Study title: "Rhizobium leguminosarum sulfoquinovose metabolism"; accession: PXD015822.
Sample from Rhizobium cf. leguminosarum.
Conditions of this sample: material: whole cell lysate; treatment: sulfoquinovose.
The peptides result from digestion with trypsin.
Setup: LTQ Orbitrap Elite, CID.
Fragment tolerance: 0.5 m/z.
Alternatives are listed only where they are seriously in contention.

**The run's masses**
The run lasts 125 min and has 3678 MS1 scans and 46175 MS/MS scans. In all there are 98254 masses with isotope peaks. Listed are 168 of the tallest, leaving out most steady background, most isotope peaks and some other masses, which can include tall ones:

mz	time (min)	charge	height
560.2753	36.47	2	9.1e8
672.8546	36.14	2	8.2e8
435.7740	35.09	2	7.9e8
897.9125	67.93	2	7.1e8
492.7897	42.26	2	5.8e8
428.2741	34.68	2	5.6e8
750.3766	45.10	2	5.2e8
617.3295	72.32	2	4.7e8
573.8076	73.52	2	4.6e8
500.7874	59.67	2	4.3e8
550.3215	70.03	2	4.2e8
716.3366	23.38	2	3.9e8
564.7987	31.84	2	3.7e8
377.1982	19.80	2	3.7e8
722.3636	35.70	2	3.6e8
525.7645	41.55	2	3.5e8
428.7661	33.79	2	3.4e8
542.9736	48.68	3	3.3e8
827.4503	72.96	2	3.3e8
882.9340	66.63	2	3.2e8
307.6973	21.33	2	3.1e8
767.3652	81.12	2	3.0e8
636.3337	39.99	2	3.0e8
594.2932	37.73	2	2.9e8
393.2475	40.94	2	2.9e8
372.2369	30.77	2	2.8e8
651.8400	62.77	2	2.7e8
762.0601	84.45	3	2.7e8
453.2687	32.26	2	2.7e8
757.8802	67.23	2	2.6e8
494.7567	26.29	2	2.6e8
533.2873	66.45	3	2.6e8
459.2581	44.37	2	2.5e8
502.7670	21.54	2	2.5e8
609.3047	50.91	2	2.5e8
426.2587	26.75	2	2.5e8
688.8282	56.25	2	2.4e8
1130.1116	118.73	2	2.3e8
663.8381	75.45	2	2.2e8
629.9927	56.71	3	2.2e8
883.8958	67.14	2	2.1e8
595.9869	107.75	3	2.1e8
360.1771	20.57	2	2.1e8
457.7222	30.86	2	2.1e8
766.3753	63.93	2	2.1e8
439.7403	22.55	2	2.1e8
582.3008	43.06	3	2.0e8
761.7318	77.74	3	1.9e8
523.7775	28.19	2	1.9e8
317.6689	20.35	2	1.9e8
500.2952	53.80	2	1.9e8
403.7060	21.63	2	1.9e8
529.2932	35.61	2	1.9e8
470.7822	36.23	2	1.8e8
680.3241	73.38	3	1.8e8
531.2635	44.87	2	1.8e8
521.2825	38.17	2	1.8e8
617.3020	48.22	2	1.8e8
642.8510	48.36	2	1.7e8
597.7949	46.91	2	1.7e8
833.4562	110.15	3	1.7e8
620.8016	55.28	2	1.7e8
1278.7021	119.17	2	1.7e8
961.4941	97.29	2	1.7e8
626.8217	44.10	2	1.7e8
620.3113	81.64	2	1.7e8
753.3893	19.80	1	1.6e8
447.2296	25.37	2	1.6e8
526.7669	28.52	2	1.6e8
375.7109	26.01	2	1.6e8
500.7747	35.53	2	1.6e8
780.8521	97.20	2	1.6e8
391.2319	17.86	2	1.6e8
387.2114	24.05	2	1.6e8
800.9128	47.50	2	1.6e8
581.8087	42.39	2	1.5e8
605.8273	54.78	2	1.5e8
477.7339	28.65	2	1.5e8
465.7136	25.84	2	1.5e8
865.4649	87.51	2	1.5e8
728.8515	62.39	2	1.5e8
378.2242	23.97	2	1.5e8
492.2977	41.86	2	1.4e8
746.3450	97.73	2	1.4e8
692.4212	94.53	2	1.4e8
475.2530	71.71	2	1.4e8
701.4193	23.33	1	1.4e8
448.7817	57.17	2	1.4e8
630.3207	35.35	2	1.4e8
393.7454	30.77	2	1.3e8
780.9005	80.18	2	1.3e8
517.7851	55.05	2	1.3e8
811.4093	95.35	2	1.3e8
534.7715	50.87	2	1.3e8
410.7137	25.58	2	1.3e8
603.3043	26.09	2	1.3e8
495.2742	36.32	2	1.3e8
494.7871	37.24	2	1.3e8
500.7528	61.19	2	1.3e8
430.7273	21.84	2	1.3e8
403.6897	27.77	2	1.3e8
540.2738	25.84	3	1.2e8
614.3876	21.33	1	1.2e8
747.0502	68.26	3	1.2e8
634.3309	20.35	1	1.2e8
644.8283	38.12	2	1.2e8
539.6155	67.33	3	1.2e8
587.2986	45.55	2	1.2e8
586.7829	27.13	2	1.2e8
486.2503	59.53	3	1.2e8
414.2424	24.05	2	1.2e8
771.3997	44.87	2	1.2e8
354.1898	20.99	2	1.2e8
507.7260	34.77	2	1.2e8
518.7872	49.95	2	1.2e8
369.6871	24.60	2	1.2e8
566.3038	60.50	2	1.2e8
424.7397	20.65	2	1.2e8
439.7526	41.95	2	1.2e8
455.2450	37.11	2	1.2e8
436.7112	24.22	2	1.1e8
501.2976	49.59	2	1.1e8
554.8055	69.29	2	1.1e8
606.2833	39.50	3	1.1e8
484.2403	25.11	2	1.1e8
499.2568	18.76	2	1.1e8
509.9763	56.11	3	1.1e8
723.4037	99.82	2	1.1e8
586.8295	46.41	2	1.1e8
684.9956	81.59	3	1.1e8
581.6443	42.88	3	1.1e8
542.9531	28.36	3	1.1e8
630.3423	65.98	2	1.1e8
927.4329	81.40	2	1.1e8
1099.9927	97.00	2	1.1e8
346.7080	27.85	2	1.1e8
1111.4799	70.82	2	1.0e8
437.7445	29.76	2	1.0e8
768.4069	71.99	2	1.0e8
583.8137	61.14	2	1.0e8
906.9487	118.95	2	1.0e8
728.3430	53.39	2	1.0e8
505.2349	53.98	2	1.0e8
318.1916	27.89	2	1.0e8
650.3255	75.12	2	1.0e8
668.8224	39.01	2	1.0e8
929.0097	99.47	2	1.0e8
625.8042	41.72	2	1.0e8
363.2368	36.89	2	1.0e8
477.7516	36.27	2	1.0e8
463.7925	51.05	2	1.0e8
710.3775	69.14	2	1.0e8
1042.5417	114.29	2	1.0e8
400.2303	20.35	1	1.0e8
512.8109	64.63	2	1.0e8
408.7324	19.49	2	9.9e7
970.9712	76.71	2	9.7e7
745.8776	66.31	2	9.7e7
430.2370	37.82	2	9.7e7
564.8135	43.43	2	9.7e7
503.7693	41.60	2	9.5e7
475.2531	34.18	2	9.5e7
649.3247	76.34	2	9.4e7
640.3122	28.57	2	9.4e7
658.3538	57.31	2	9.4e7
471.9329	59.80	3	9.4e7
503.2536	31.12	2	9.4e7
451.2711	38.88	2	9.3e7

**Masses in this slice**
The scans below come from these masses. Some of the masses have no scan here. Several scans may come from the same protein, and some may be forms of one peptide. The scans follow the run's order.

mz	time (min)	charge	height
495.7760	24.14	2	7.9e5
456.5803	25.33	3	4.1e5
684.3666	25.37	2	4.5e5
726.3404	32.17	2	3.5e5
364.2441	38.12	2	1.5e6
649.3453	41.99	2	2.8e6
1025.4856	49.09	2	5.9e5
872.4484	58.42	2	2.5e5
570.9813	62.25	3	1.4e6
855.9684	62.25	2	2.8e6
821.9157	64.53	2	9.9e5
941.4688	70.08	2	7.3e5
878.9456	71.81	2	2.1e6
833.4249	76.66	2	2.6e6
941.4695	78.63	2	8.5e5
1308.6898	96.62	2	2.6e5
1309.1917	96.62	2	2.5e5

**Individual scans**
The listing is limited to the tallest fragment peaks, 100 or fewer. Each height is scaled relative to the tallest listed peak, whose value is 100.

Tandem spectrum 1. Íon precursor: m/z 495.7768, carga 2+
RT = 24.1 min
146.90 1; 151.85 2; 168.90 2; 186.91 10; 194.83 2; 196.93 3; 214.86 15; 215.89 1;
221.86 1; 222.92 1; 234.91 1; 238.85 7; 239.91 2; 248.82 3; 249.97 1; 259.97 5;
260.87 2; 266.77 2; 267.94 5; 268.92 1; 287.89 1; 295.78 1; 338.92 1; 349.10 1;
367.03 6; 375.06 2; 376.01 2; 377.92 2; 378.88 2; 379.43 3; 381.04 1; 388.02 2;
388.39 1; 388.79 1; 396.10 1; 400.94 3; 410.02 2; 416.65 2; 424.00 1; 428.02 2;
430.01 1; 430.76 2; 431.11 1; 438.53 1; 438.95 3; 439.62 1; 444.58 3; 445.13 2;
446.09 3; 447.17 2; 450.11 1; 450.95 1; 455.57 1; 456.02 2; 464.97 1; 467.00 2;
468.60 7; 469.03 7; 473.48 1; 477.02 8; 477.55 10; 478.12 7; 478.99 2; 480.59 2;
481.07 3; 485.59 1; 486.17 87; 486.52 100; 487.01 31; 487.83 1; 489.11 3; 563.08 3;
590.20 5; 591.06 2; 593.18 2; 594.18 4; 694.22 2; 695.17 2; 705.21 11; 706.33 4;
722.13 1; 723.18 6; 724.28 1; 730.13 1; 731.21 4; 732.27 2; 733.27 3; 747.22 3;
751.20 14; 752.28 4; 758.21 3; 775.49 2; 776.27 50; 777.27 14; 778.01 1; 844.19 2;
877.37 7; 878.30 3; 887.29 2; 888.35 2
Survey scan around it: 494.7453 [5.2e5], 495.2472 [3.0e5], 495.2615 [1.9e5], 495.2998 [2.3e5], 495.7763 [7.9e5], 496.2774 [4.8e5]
Peak assignments: 259.97 = y2 +IK | 489.11 = y4 +TQ | 590.20 = y5 +T | 705.21 = y6 +D | 776.27 = y7 +A | 877.37 = y8 +T | 214.86 = b2 +LT | 731.21 = b7 | 758.21 = y7-H2O | 196.93 = b2-H2O | 267.94 = b3-H2O | 186.91 = a2 | 486.52 = p-H2O 2+ | 591.06 = y5 M+1 | 706.33 = y6 M+1 | 732.27 = b7 M+1 | 777.27 = y7 M+1 | 878.30 = y8 M+1
ID: LTADTTQIK
Posterior probability: 99%
Next best: none
Source protein: ATP-binding cassette domain-containing protein (ELI19_17860, A0ABD7PWD0, Rhizobium leguminosarum)

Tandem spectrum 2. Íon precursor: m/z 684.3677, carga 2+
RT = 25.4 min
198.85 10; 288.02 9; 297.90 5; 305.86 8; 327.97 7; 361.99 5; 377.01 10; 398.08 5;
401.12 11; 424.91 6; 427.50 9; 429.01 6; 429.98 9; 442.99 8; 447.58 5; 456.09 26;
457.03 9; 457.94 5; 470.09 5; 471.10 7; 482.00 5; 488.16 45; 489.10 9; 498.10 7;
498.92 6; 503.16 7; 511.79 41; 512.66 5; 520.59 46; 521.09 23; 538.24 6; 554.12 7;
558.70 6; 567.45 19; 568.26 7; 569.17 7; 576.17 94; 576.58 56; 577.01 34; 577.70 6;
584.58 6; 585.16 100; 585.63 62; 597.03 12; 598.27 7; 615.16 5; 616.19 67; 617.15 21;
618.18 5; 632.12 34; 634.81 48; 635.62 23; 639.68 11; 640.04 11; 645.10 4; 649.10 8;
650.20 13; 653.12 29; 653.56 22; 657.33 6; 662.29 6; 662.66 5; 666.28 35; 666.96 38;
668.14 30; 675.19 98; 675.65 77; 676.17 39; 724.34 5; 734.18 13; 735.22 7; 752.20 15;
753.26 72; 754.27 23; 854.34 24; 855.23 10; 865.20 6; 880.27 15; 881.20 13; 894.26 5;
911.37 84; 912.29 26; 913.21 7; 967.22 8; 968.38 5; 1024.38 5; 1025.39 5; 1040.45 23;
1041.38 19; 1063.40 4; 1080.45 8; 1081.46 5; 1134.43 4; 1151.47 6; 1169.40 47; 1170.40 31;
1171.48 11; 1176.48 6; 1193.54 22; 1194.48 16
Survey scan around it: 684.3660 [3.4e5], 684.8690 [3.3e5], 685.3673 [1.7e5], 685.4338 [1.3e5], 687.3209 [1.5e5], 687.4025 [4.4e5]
Peak assignments: 288.02 = y2 +IR | 401.12 = y3 +L | 488.16 = y4 +S | 616.19 = y5 +Q | 753.26 = y6 +H | 854.34 = y7 +T | 911.37 = y8 +G | 456.09 = y8 2+ | 1040.45 = y9 +E | 520.59 = y9 2+ | 1169.40 = y10 +E | 585.16 = y10 2+ | 634.81 = y11 2+ +V | 327.97 = b3 +VVE | 615.16 = b6 +EGT | 752.20 = b7 +H | 880.27 = b8 +Q | 967.22 = b9 +S | 1080.45 = b10 +L | 1193.54 = b11 +I | 470.09 = y4-H2O | 471.10 = y4-NH3 | 894.26 = y8-NH3 | 1151.47 = y10-H2O | 734.18 = b7-H2O | 1063.40 = b10-NH3 | 1176.48 = b11-NH3 | 429.01 = a4 | 377.01 = y6 2+ or b7 2+ | 675.19 = p-H2O 2+ | 489.10 = y4 M+1 | 617.15 = y5 M+1 | 754.27 = y6 M+1 | 855.23 = y7 M+1 | 912.29 = y8 M+1 | 968.38 = b9 M+1 | 1081.46 = b10 M+1 | 1170.40 = y10 M+1 | 1194.48 = b11 M+1
ID: VVEEGTHQSLIR
Posterior probability: 99%
Next best: none
Source protein: ATP-binding cassette domain-containing protein (ELI19_17860, A0ABD7PWD0, Rhizobium leguminosarum)

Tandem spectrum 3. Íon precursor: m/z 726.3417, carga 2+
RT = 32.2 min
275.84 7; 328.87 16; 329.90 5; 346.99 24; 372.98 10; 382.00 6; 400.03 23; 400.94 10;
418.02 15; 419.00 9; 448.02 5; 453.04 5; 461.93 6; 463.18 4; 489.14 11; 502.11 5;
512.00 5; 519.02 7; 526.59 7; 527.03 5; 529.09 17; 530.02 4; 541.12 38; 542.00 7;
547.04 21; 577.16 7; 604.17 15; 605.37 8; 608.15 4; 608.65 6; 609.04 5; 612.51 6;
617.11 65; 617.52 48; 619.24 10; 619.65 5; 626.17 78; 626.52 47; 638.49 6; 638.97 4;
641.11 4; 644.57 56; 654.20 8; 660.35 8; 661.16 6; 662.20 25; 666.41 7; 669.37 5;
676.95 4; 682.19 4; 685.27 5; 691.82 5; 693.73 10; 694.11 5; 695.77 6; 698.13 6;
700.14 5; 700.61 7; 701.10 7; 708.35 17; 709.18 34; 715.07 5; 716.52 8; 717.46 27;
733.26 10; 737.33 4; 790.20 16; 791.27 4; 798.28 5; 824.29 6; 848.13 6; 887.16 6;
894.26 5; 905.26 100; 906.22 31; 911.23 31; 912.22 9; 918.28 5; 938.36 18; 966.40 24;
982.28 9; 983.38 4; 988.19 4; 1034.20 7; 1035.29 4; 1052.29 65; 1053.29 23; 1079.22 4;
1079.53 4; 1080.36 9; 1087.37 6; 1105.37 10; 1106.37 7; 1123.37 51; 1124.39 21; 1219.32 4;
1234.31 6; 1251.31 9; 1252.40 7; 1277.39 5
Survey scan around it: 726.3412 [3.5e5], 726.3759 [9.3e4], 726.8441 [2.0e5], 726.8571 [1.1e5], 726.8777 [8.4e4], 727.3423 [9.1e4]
Peak assignments: 346.99 = y3 +ATR | 418.02 = y4 +A | 489.14 = y5 +A | 604.17 = y6 +D | 733.26 = y7 +E | 790.20 = y8 +G | 905.26 = y9 +N[Deamidated] | 453.04 = y9 2+ | 1052.29 = y10 +F | 526.59 = y10 2+ | 1123.37 = y11 +A | 1251.31 = y12 +Q | 626.17 = y12 2+ | 400.03 = b4 | 547.04 = b5 +F | 662.20 = b6 +N[Deamidated] | 848.13 = b8 +GE | 1105.37 = b11 +DAA | 1277.39 = b13 +AT | 887.16 = y9-H2O | 382.00 = b4-H2O | 529.09 = b5-H2O | 701.10 = b7-H2O | 1087.37 = b11-H2O | 717.46 = p-H2O 2+ | 605.37 = y6 M+1 | 791.27 = y8 M+1 | 906.22 = y9 M+1 | 1053.29 = y10 M+1 | 1124.39 = y11 M+1 | 1252.40 = y12 M+1
ID: TVQAFN[Deamidated]GEDAAATR
Posterior probability: 99%
Next best: none
Source protein: ATP-binding cassette domain-containing protein (ELI19_17860, A0ABD7PWD0, Rhizobium leguminosarum)

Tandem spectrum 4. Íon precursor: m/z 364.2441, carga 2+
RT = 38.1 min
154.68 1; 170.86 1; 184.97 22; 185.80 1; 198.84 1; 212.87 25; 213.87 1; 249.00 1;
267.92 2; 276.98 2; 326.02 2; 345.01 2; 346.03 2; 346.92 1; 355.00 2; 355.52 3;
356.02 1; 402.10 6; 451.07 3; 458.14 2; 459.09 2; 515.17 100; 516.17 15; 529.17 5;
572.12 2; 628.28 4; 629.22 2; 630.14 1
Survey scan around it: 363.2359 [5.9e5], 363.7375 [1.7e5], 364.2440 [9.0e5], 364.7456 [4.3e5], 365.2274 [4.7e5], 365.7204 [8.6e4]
Peak assignments: 345.01 = y3 +GLR | 402.10 = y4 +G | 515.17 = y5 +I | 212.87 = b2 +IV | 326.02 = b3 +I | 184.97 = a2 | 516.17 = y5 M+1
ID: IVIGGLR
Posterior probability: 30%
Next best: something else (prob. 70%)
Source protein: a variant or close relative of ATP-binding cassette domain-containing protein (ELI19_17860, A0ABD7PWD0, Rhizobium leguminosarum), if the peptide is right

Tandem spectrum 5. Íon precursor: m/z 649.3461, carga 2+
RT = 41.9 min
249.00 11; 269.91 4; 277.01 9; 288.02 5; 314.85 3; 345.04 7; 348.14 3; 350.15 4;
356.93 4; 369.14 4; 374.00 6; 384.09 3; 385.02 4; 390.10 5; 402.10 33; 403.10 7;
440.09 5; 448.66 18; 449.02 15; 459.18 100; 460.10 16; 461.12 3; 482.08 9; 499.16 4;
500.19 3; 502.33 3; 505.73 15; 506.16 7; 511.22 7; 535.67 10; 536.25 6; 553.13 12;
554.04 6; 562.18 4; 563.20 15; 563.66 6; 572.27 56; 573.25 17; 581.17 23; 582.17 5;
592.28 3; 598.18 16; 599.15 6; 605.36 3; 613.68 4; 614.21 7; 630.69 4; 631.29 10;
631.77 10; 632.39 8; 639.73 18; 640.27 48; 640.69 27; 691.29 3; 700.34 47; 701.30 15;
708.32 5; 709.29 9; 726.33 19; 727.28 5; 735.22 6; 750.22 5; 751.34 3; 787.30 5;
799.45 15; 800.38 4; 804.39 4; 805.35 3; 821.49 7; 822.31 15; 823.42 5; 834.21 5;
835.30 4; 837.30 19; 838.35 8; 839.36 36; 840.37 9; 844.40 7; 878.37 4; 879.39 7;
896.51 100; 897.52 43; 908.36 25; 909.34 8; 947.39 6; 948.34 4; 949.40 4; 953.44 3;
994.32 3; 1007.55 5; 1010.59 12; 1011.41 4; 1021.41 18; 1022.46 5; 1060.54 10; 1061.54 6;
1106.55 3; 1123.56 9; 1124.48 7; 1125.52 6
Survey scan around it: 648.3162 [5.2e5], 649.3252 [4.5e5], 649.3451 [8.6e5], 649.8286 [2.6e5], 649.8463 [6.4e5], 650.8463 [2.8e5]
Peak assignments: 459.18 = y5 | 572.27 = y6 +L | 700.34 = y7 +Q | 799.45 = y8 +V | 896.51 = y9 +P | 448.66 = y9 2+ | 1010.59 = y10 +N | 505.73 = y10 2+ | 563.20 = y11 2+ +D | 288.02 = b3 +ATD | 499.16 = b5 +NP | 598.18 = b6 +V | 726.33 = b7 +Q | 839.36 = b8 +L | 953.44 = b10 +GG | 1123.56 = b12 +GI | 482.08 = b5-NH3 | 581.17 = b6-NH3 | 708.32 = b7-H2O | 709.29 = b7-NH3 | 822.31 = b8-NH3 | 878.37 = b9-H2O | 1106.55 = b12-NH3 | 402.10 = b4 or y4 | 640.27 = p-H2O 2+ | 460.10 = y5 M+1 | 573.25 = y6 M+1 | 582.17 = b6-NH3 M+1 | 599.15 = b6 M+1 | 701.30 = y7 M+1 | 727.28 = b7 M+1 | 800.38 = y8 M+1 | 823.42 = b8-NH3 M+1 | 840.37 = b8 M+1 | 897.52 = y9 M+1 | 1011.41 = y10 M+1 | 1124.48 = b12 M+1
ID: ATDNPVQLGGGIR
Posterior probability: 99%
Next best: none
Source protein: 1-(5-phosphoribosyl)-5-[(5-phosphoribosylamino)methylideneamino] imidazole-4-carboxamide isomerase (hisA, A0A154IRB7, Rhizobium leguminosarum)

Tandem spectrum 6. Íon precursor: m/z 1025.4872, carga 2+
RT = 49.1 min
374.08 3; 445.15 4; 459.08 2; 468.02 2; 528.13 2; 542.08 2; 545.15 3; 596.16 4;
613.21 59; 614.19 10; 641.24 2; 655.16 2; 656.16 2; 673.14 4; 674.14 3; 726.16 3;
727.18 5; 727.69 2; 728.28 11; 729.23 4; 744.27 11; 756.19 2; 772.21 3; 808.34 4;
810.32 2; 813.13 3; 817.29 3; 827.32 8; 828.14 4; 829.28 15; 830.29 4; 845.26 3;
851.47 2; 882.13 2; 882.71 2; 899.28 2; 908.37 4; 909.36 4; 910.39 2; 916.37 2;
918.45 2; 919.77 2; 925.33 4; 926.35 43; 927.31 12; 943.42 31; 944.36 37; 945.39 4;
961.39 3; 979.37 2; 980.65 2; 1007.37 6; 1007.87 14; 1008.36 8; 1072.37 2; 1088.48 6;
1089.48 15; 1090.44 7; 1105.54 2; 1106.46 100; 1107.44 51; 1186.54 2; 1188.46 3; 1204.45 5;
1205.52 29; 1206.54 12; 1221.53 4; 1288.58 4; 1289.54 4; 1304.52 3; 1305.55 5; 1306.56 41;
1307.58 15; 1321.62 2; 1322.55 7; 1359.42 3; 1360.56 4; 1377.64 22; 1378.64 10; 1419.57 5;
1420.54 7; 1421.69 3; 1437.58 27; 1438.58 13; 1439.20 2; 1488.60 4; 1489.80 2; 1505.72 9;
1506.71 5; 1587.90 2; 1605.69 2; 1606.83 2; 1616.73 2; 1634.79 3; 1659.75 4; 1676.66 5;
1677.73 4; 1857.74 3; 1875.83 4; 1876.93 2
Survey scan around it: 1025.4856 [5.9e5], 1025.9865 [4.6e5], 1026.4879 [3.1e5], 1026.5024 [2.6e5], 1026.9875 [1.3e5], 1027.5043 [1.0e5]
Peak assignments: 374.08 = y3 +QAR | 445.15 = y4 +A | 613.21 = y6 +PA | 728.28 = y7 +D | 829.28 = y8 +T | 943.42 = y9 +N | 1106.46 = y10 +Y | 1205.52 = y11 +V | 1306.56 = y12 +T | 1377.64 = y13 +A | 1505.72 = y14 +Q | 545.15 = b5 | 673.14 = b6 +Q | 744.27 = b7 +A | 845.26 = b8 +T | 944.36 = b9 +V | 1221.53 = b11 +YN | 1322.55 = b12 +T | 1437.58 = b13 +D | 1605.69 = b15 +PA | 1676.66 = b16 +A | 1875.83 = b18 +QA | 596.16 = y6-NH3 | 925.33 = y9-H2O | 1088.48 = y10-H2O | 1188.46 = y11-NH3 | 1288.58 = y12-H2O | 1289.54 = y12-NH3 | 1360.56 = y13-NH3 | 1488.60 = y14-NH3 | 1616.73 = y15-NH3 | 528.13 = b5-NH3 | 655.16 = b6-H2O | 656.16 = b6-NH3 | 726.16 = b7-H2O | 727.18 = b7-NH3 | 827.32 = b8-H2O | 1204.45 = b11-NH3 | 1304.52 = b12-H2O | 1305.55 = b12-NH3 | 1419.57 = b13-H2O | 1420.54 = b13-NH3 | 1659.75 = b16-NH3 | 1857.74 = b18-H2O | 926.35 = b9-H2O or y9-NH3 | 1089.48 = b10-H2O or y10-NH3 | 614.19 = y6 M+1 | 729.23 = y7 M+1 | 828.14 = b8-H2O M+1 | 830.29 = y8 M+1 | 945.39 = b9 M+1 | 1206.54 = y11 M+1 | 1307.58 = y12 M+1 | 1378.64 = y13 M+1 | 1421.69 = b13-NH3 M+1 | 1438.58 = b13 M+1 | 1489.80 = y14-NH3 M+1 | 1606.83 = b15 M+1 | 1677.73 = b16 M+1 | 1876.93 = b18 M+1
ID: LGDMQQATVYNTDPAAQAR
Posterior probability: 99%
Next best: none
Source protein: 1-(5-phosphoribosyl)-5-[(5-phosphoribosylamino)methylideneamino] imidazole-4-carboxamide isomerase (hisA, A0A154IRB7, Rhizobium leguminosarum)

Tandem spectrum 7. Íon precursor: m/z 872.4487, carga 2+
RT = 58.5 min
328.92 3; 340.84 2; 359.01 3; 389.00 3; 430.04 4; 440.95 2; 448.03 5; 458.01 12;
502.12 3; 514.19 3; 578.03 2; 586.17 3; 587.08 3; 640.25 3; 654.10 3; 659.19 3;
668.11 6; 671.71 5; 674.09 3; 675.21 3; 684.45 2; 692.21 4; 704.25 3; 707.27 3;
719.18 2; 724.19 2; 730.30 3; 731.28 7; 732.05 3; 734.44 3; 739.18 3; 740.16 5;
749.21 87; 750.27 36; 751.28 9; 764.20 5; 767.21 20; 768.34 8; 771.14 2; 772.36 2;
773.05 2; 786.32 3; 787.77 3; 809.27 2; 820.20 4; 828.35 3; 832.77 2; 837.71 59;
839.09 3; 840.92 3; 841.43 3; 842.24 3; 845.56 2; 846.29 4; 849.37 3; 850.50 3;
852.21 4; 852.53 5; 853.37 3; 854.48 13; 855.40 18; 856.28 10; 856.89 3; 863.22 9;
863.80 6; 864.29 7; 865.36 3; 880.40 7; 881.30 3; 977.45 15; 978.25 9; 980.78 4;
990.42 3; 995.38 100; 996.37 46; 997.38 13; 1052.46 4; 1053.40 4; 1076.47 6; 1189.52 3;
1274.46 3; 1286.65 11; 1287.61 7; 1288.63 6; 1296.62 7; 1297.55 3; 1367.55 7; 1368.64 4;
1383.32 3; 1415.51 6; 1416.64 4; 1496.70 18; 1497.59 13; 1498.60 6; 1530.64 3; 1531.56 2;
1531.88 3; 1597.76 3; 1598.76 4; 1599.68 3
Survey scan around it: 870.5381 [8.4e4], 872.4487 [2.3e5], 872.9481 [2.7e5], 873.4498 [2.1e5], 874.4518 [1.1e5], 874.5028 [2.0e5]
Peak assignments: 448.03 = y4 | 692.21 = y6 +PF | 749.21 = y7 +G | 977.45 = y9 +ID | 1076.47 = y10 +V | 1189.52 = y11 +L | 1286.65 = y12 +P | 1530.64 = y14 +DE | 328.92 = b3 +GRD | 458.01 = b4 +E | 668.11 = b6 +PL | 767.21 = b7 +V | 880.40 = b8 +I | 995.38 = b9 +D | 1052.46 = b10 +G | 1296.62 = b12 +PF | 1367.55 = b13 +A | 1496.70 = b14 +E | 1597.76 = b15 +T | 731.28 = y7-H2O | 846.29 = y8-H2O | 640.25 = a6 | 750.27 = y7 M+1 | 768.34 = b7 M+1 | 881.30 = b8 M+1 | 996.37 = b9 M+1 | 1287.61 = y12 M+1 | 1297.55 = b12 M+1 | 1368.64 = b13 M+1 | 1497.59 = b14 M+1 | 1531.56 = y14 M+1 | 1598.76 = b15 M+1
ID: GRDEPLVIDGPFAETK
Posterior probability: 99%
Next best: none
Source protein: YciI family protein (A4U53_02710, A0A179BQY8, Rhizobium leguminosarum)

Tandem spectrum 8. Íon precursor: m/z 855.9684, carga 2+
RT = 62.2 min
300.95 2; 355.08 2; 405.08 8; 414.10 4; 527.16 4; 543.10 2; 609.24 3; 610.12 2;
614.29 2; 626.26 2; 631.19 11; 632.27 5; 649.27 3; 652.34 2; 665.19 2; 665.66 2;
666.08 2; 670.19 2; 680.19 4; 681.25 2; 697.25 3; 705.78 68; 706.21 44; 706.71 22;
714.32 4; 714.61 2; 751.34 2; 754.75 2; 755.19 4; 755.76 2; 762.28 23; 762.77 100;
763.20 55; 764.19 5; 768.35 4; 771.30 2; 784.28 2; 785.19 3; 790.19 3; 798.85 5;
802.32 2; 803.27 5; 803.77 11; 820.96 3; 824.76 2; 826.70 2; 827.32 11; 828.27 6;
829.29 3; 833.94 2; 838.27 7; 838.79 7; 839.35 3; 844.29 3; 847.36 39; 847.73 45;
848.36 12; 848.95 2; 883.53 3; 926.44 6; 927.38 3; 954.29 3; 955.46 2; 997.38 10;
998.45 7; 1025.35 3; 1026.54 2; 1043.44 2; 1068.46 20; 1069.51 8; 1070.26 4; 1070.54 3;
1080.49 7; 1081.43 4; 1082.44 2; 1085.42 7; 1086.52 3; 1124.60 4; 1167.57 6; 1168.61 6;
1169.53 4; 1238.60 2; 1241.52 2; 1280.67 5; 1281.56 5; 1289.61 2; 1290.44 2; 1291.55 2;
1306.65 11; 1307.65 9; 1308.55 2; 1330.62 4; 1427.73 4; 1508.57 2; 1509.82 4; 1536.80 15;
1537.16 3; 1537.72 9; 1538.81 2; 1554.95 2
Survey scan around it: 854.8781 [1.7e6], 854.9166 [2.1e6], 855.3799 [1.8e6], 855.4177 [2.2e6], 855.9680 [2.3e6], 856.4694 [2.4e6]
Peak assignments: 405.08 = y3 +MVR | 631.19 = y5 +PE | 844.29 = y7 +GR | 1085.42 = y10 +AAV | 649.27 = y12 2+ +LV | 705.78 = y13 2+ +I | 763.20 = y14 2+ +D | 798.85 = y15 2+ +A | 300.95 = b3 +NAD | 414.10 = b4 +I | 527.16 = b5 +L | 626.26 = b6 +V | 697.25 = b7 +A | 768.35 = b8 +A | 1080.49 = b11 +VGR | 1306.65 = b13 +PE | 1536.80 = b15 +MV | 827.32 = y7-NH3 | 926.44 = y8-NH3 | 997.38 = y9-NH3 | 1068.46 = y10-NH3 | 1167.57 = y11-NH3 | 1280.67 = y12-NH3 | 609.24 = b6-NH3 | 680.19 = b7-NH3 | 751.34 = b8-NH3 | 1289.61 = b13-NH3 | 847.73 = p-NH3 2+ | 632.27 = y5 M+1 | 681.25 = b7-NH3 M+1 | 828.27 = y7-NH3 M+1 | 927.38 = y8-NH3 M+1 | 998.45 = y9-NH3 M+1 | 1069.51 = y10-NH3 M+1 | 1081.43 = b11 M+1 | 1086.52 = y10 M+1 | 1168.61 = y11-NH3 M+1 | 1290.44 = b13-NH3 M+1 | 1307.65 = b13 M+1
ID: NADILVAAVGRPEMVR
Posterior probability: 99%
Next best: none
Source protein: Bifunctional protein FolD (folD, A0A7Y2W635, Rhizobium laguerreae)

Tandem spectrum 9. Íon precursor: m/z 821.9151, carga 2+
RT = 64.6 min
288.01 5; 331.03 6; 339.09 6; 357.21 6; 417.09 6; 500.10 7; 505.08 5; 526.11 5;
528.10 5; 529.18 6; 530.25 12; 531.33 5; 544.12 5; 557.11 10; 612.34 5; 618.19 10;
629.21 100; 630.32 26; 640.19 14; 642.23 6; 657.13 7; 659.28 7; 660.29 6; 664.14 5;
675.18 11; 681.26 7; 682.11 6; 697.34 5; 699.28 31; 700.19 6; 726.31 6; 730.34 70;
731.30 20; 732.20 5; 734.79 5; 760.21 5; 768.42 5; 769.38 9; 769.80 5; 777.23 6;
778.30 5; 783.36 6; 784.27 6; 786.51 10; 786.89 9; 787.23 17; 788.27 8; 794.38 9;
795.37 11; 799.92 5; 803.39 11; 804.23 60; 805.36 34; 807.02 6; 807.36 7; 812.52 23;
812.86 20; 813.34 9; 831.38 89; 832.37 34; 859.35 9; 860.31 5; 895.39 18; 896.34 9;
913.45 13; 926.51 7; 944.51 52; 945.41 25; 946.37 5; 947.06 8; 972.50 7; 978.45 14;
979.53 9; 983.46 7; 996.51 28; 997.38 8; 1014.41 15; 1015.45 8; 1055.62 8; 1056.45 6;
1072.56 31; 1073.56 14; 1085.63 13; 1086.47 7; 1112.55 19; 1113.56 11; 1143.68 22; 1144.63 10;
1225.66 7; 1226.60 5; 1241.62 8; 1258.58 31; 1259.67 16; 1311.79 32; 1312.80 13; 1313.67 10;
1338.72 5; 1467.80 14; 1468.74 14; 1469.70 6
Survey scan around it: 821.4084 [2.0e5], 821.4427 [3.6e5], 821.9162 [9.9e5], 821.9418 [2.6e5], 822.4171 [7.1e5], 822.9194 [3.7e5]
Peak assignments: 417.09 = y3 +ELR | 629.21 = y5 +PD | 730.34 = y6 +T | 831.38 = y7 +T | 944.51 = y8 +L | 1072.56 = y9 +Q | 1143.68 = y10 +A | 1258.58 = y11 +D | 500.10 = b5 | 699.28 = b7 +AQ | 812.52 = b8 +L | 913.45 = b9 +T | 1014.41 = b10 +T | 1226.60 = b12 +PD | 1468.74 = b14 +EL | 612.34 = y5-NH3 | 926.51 = y8-H2O | 1241.62 = y11-NH3 | 681.26 = b7-H2O | 794.38 = b8-H2O | 795.37 = b8-NH3 | 895.39 = b9-H2O | 996.51 = b10-H2O | 357.21 = a4 | 812.86 = p-H2O 2+ | 630.32 = y5 M+1 | 700.19 = b7 M+1 | 731.30 = y6 M+1 | 832.37 = y7 M+1 | 896.34 = b9-H2O M+1 | 945.41 = y8 M+1 | 1015.45 = b10 M+1 | 1073.56 = y9 M+1 | 1144.63 = y10 M+1 | 1259.67 = y11 M+1 | 1469.70 = b14 M+1
ID: IDGVDAQLTTPDELR
Posterior probability: 99%
Next best: none
Source protein: ATP-binding cassette domain-containing protein (ELI19_17860, A0ABD7PWD0, Rhizobium leguminosarum)

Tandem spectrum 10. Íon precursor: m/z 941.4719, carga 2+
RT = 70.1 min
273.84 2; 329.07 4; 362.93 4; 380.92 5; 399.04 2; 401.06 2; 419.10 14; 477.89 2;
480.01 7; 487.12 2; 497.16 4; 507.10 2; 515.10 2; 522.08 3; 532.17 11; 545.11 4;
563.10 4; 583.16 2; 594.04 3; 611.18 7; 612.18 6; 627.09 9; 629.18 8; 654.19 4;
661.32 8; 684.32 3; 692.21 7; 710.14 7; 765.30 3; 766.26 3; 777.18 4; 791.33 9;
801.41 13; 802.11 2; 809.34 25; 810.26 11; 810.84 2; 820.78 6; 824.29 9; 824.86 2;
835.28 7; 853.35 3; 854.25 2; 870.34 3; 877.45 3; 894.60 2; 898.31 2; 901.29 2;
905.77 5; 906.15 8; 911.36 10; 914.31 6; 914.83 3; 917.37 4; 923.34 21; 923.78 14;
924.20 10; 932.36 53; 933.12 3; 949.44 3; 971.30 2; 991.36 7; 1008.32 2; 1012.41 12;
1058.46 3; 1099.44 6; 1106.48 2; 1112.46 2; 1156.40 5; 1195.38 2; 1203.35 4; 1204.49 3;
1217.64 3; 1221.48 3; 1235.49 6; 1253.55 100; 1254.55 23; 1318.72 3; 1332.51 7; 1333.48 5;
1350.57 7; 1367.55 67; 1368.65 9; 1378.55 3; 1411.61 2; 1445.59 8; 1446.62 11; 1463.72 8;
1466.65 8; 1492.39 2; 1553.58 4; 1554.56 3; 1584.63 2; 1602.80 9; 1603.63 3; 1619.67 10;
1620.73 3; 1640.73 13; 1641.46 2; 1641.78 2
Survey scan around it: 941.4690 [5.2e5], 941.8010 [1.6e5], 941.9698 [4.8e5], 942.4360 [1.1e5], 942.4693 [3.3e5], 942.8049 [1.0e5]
Peak assignments: 419.10 = y3 +RPF | 532.17 = y4 +I | 661.32 = y5 +E | 824.29 = y6 +Y | 911.36 = y7 +S | 1012.41 = y8 +T | 1099.44 = y9 +S | 1156.40 = y10 +G | 1253.55 = y11 +P | 627.09 = y11 2+ | 1367.55 = y12 +N | 1466.65 = y13 +V | 1553.58 = y14 +S | 1640.73 = y15 +S | 820.78 = y15 2+ | 329.07 = b3 +QLS | 515.10 = b5 +SV | 629.18 = b6 +N | 870.34 = b9 +PGS | 971.30 = b10 +T | 1058.46 = b11 +S | 1221.48 = b12 +Y | 1463.72 = b14 +EI | 1619.67 = b15 +R | 1235.49 = y11-H2O | 399.04 = b4-NH3 | 497.16 = b5-H2O | 611.18 = b6-H2O | 765.30 = b8-H2O | 853.35 = b9-NH3 | 1332.51 = b13-H2O | 1445.59 = b14-H2O | 1446.62 = b14-NH3 | 1602.80 = b15-NH3 | 801.41 = b15-H2O 2+ | 487.12 = a5 | 932.36 = p-H2O 2+ | 1254.55 = y11 M+1 | 1368.65 = y12 M+1 | 1554.56 = y14 M+1 | 1603.63 = b15-NH3 M+1 | 1620.73 = b15 M+1
ID: QLSSVNPGSTSYEIRPF
Posterior probability: 99%
Next best: none
Source protein: YciI family protein (A4U53_02710, A0A179BQY8, Rhizobium leguminosarum)

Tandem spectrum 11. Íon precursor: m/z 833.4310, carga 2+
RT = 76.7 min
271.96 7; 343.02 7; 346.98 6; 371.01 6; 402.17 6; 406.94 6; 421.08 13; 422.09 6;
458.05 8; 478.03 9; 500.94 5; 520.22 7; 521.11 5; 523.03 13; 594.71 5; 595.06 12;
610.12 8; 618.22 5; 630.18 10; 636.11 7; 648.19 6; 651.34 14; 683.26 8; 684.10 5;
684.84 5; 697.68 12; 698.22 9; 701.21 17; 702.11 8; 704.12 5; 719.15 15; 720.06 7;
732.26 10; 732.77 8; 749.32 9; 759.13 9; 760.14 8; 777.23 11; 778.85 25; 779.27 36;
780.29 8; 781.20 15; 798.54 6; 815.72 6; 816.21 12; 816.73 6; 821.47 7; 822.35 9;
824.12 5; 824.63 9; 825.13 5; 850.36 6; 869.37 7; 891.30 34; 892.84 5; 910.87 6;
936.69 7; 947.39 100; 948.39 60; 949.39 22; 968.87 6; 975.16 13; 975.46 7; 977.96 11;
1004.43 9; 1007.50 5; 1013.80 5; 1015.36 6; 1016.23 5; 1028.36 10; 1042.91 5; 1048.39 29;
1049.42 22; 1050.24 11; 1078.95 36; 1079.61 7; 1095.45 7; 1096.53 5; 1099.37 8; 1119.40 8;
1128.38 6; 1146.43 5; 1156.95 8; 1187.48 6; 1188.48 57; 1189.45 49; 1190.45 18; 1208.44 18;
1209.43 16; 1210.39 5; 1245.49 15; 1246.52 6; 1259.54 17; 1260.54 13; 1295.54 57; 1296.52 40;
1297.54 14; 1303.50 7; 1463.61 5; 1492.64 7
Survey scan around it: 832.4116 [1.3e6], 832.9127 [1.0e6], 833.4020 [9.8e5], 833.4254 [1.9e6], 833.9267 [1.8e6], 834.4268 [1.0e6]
Peak assignments: 421.08 = y3 +FVR | 520.22 = y4 +V | 651.34 = y5 +M | 779.27 = y7 +GA | 850.36 = y8 +A | 947.39 = y9 +P | 1048.39 = y10 +T | 1208.44 = y11 +C[Carbamidomethyl] | 1295.54 = y12 +S | 648.19 = y12 2+ | 697.68 = y13 2+ +V | 271.96 = b3 +TGL | 371.01 = b4 +V | 458.05 = b5 +S | 618.22 = b6 +C[Carbamidomethyl] | 719.15 = b7 +T | 816.21 = b8 +P | 1015.36 = b11 +AGA | 1146.43 = b12 +M | 1245.49 = b13 +V | 701.21 = b7-H2O | 869.37 = b9-H2O | 1128.38 = b12-H2O | 343.02 = a4 | 1463.61 = a15 | 824.63 = p-H2O 2+ | 702.11 = b7-H2O M+1 | 720.06 = b7 M+1 | 780.29 = y7 M+1 | 948.39 = y9 M+1 | 1016.23 = b11 M+1 | 1049.42 = y10 M+1 | 1209.43 = y11 M+1 | 1246.52 = b13 M+1 | 1296.52 = y12 M+1
ID: TGLVSC[Carbamidomethyl]TPAGAMVFVR
Posterior probability: 90%
Next best: none
Source protein: Bifunctional protein FolD (folD, A0A7Y2W635, Rhizobium laguerreae)

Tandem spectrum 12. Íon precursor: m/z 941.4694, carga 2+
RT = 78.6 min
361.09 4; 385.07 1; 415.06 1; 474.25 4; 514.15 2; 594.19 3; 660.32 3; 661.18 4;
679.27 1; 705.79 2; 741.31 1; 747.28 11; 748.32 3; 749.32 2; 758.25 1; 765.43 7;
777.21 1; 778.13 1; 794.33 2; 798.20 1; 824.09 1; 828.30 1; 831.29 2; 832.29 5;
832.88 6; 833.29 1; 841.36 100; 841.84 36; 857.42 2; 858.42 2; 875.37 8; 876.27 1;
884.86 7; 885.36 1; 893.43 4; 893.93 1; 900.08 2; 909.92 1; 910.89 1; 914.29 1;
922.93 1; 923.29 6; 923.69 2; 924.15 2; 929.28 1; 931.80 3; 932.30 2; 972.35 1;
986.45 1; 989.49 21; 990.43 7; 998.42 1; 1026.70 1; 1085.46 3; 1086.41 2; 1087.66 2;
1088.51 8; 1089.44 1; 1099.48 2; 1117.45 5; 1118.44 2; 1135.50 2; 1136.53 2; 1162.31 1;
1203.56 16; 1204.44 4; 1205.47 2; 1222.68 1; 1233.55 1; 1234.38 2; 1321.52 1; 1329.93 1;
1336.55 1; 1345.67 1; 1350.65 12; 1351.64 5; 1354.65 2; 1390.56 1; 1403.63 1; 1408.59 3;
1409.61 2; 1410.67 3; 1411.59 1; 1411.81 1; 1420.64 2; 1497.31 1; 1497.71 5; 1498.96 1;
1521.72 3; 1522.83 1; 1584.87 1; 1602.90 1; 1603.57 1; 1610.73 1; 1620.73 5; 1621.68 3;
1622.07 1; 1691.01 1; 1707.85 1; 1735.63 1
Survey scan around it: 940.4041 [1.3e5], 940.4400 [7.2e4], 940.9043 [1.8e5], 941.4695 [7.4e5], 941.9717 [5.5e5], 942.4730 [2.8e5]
Peak assignments: 361.09 = y3 +VSR | 474.25 = y4 +I | 660.32 = y6 +GE | 747.28 = y7 +S | 875.37 = y8 +Q | 989.49 = y9 +N | 1088.51 = y10 +V | 1203.56 = y11 +D | 1350.65 = y12 +F | 1497.71 = y13 +F | 841.36 = y15 2+ +PS | 884.86 = y16 2+ +S | 794.33 = b7 | 893.43 = b8 +V | 1408.59 = b13 | 1521.72 = b14 +I | 1620.73 = b15 +V | 857.42 = y8-H2O | 514.15 = b5-H2O | 661.18 = b6-H2O | 1117.45 = b10-H2O | 748.32 = y7 M+1 | 876.27 = y8 M+1 | 1089.44 = y10 M+1 | 1351.64 = y12 M+1 | 1409.61 = b13 M+1 | 1522.83 = b14 M+1 | 1621.68 = b15 M+1
ID: LSPSFFDVNQSGEIVSR
Posterior probability: 99%
Next best: none
Source protein: ATP-binding cassette domain-containing protein (ELI19_17860, A0ABD7PWD0, Rhizobium leguminosarum)

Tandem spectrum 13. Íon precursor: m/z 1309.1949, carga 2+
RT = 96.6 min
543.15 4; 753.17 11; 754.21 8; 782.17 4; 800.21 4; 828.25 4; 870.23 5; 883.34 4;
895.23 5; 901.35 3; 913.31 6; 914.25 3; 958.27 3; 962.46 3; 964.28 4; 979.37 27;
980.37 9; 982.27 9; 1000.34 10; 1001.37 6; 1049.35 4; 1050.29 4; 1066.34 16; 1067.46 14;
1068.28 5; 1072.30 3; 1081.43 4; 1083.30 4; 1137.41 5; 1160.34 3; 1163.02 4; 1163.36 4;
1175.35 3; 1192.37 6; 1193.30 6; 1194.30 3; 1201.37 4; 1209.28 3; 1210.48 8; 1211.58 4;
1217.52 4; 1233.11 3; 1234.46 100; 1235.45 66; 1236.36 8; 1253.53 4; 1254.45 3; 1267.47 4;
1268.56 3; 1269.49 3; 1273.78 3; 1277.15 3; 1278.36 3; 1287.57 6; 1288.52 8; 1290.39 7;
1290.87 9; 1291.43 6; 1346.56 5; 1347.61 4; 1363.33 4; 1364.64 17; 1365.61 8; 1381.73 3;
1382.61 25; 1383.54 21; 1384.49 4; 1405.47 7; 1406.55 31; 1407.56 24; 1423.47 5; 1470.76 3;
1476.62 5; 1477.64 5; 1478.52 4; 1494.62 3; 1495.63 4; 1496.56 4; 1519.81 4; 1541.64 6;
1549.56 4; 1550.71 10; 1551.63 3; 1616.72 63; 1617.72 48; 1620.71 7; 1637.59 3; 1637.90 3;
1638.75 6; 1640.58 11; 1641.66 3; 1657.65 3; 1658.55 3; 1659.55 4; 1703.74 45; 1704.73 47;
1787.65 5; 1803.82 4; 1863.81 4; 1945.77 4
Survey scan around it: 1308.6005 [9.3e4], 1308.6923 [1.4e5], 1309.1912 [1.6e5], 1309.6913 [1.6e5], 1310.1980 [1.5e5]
Peak assignments: 543.15 = y5 | 753.17 = y7 +PL | 979.37 = y9 +PE | 1066.34 = y10 +S | 1137.41 = y11 +A | 1234.46 = y12 +P | 1406.55 = y14 +TA | 1616.72 = y16 +PI | 1703.74 = y17 +S | 913.31 = b8 | 1000.34 = b9 +S | 1210.48 = b11 +PI | 1382.61 = b13 +TA | 1550.71 = b15 +PA | 1863.81 = b18 +SPE | 1049.35 = y10-NH3 | 1217.52 = y12-NH3 | 1287.57 = y13-H2O | 1288.52 = y13-NH3 | 895.23 = b8-H2O | 982.27 = b9-H2O | 1364.64 = b13-H2O | 914.25 = b8 M+1 | 980.37 = y9 M+1 | 1001.37 = b9 M+1 | 1211.58 = b11 M+1 | 1235.45 = y12 M+1 | 1365.61 = b13-H2O M+1 | 1383.54 = b13 M+1 | 1407.56 = y14 M+1 | 1551.63 = b15 M+1 | 1617.72 = y16 M+1 | 1704.73 = y17 M+1
ID: LTELLDEVSPITAPASPEPLPSPSR via the M+1 peak
Posterior probability: 45%
Next best: LTEILDEVSPITAPASPEPLPSPSR via the M+1 peak (prob. 45%)
The sequence fits with Ile and with Leu.
Source protein: ATP-binding cassette domain-containing protein (ELI19_17860, A0ABD7PWD0, Rhizobium leguminosarum)

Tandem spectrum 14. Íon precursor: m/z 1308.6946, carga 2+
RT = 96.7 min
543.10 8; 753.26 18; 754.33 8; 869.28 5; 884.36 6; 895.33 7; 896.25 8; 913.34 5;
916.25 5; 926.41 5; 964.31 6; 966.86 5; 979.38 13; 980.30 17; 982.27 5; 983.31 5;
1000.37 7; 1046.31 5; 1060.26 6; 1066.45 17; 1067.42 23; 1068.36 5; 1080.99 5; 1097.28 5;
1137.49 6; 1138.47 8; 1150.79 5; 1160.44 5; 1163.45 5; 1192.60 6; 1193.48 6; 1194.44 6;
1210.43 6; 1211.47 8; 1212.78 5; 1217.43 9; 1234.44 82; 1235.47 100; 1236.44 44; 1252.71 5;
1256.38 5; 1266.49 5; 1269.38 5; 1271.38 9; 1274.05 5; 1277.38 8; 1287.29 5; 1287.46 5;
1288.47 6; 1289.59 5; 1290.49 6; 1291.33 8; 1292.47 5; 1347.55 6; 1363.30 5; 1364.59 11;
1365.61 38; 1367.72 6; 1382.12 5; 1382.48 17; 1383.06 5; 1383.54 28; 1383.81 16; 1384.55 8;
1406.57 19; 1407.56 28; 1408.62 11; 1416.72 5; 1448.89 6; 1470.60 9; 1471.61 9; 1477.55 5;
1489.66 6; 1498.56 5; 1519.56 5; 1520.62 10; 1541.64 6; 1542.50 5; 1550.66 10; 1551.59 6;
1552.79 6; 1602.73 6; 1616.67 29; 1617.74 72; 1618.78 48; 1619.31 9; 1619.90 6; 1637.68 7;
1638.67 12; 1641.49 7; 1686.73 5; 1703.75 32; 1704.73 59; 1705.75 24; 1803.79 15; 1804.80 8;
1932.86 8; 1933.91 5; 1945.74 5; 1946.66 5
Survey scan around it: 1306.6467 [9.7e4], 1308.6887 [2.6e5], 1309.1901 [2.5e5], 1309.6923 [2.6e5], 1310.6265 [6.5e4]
Peak assignments: 543.10 = y5 | 753.26 = y7 +PL | 979.38 = y9 +PE | 1066.45 = y10 +S | 1137.49 = y11 +A | 1234.44 = y12 +P | 1406.57 = y14 +TA | 1616.67 = y16 +PI | 1703.75 = y17 +S | 913.34 = b8 | 1000.37 = b9 +S | 1097.28 = b10 +P | 1210.43 = b11 +I | 1382.48 = b13 +TA | 1550.66 = b15 +PA | 1637.68 = b16 +S | 1217.43 = y12-NH3 | 1287.46 = y13-H2O | 1288.47 = y13-NH3 | 1686.73 = y17-NH3 | 895.33 = b8-H2O | 982.27 = b9-H2O | 1364.59 = b13-H2O | 1932.86 = a19 | 754.33 = y7 M+1 | 1289.59 = y13-NH3 M+1 | 1551.59 = b15 M+1
ID: LTELLDEVSPITAPASPEPLPSPSR
Posterior probability: 50%
Next best: LTEILDEVSPITAPASPEPLPSPSR (prob. 50%)
The sequence fits with Ile and with Leu.
Source protein: ATP-binding cassette domain-containing protein (ELI19_17860, A0ABD7PWD0, Rhizobium leguminosarum)

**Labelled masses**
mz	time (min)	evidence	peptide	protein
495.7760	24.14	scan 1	LTADTTQIK	ATP-binding cassette domain-containing protein (A0ABD7PWD0)
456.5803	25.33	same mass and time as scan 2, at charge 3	VVEEGTHQSLIR	ATP-binding cassette domain-containing protein (A0ABD7PWD0)
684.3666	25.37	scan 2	VVEEGTHQSLIR	ATP-binding cassette domain-containing protein (A0ABD7PWD0)
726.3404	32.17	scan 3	TVQAFN[Deamidated]GEDAAATR	ATP-binding cassette domain-containing protein (A0ABD7PWD0)
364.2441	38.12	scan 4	IVIGGLR (only a guess)	a variant or close relative of ATP-binding cassette domain-containing protein (A0ABD7PWD0), if the peptide is right
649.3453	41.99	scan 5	ATDNPVQLGGGIR	hisA
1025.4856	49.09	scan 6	LGDMQQATVYNTDPAAQAR	hisA
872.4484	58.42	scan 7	GRDEPLVIDGPFAETK	YciI family protein (A0A179BQY8)
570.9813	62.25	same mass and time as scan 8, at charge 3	NADILVAAVGRPEMVR	folD
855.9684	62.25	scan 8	NADILVAAVGRPEMVR	folD
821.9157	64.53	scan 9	IDGVDAQLTTPDELR	ATP-binding cassette domain-containing protein (A0ABD7PWD0)
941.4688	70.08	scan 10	QLSSVNPGSTSYEIRPF	YciI family protein (A0A179BQY8)
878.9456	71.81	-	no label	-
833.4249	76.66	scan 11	TGLVSC[Carbamidomethyl]TPAGAMVFVR	folD
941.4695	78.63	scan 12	LSPSFFDVNQSGEIVSR	ATP-binding cassette domain-containing protein (A0ABD7PWD0)
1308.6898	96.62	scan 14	LTELLDEVSPITAPASPEPLPSPSR (I or L uncertain)	ATP-binding cassette domain-containing protein (A0ABD7PWD0)
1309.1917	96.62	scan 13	LTELLDEVSPITAPASPEPLPSPSR via the M+1 peak (I or L uncertain)	ATP-binding cassette domain-containing protein (A0ABD7PWD0)

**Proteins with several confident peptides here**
- Scans 1, 2, 3, 9, 12, 13 and 14: 6 peptides of ATP-binding cassette domain-containing protein (ELI19_17860, A0ABD7PWD0, Rhizobium leguminosarum). These scans cover residues 116-141, 221-234, 323-347, 411-425 and 564-575 of its 600 residues. Scan 4 may belong here too.
- Scans 5 and 6: 2 peptides of 1-(5-phosphoribosyl)-5-[(5-phosphoribosylamino)methylideneamino] imidazole-4-carboxamide isomerase (hisA, A0A154IRB7, Rhizobium leguminosarum). These scans cover residues 19-37 and 72-84 of its 248 residues.
- Scans 7 and 10: 2 peptides of YciI family protein (A4U53_02710, A0A179BQY8, Rhizobium leguminosarum). These scans cover residues 60-75 and 98-114 of its 124 residues.
- Scans 8 and 11: 2 peptides of Bifunctional protein FolD (folD, A0A7Y2W635, Rhizobium laguerreae). These scans cover residues 137-152 and 204-219 of its 299 residues.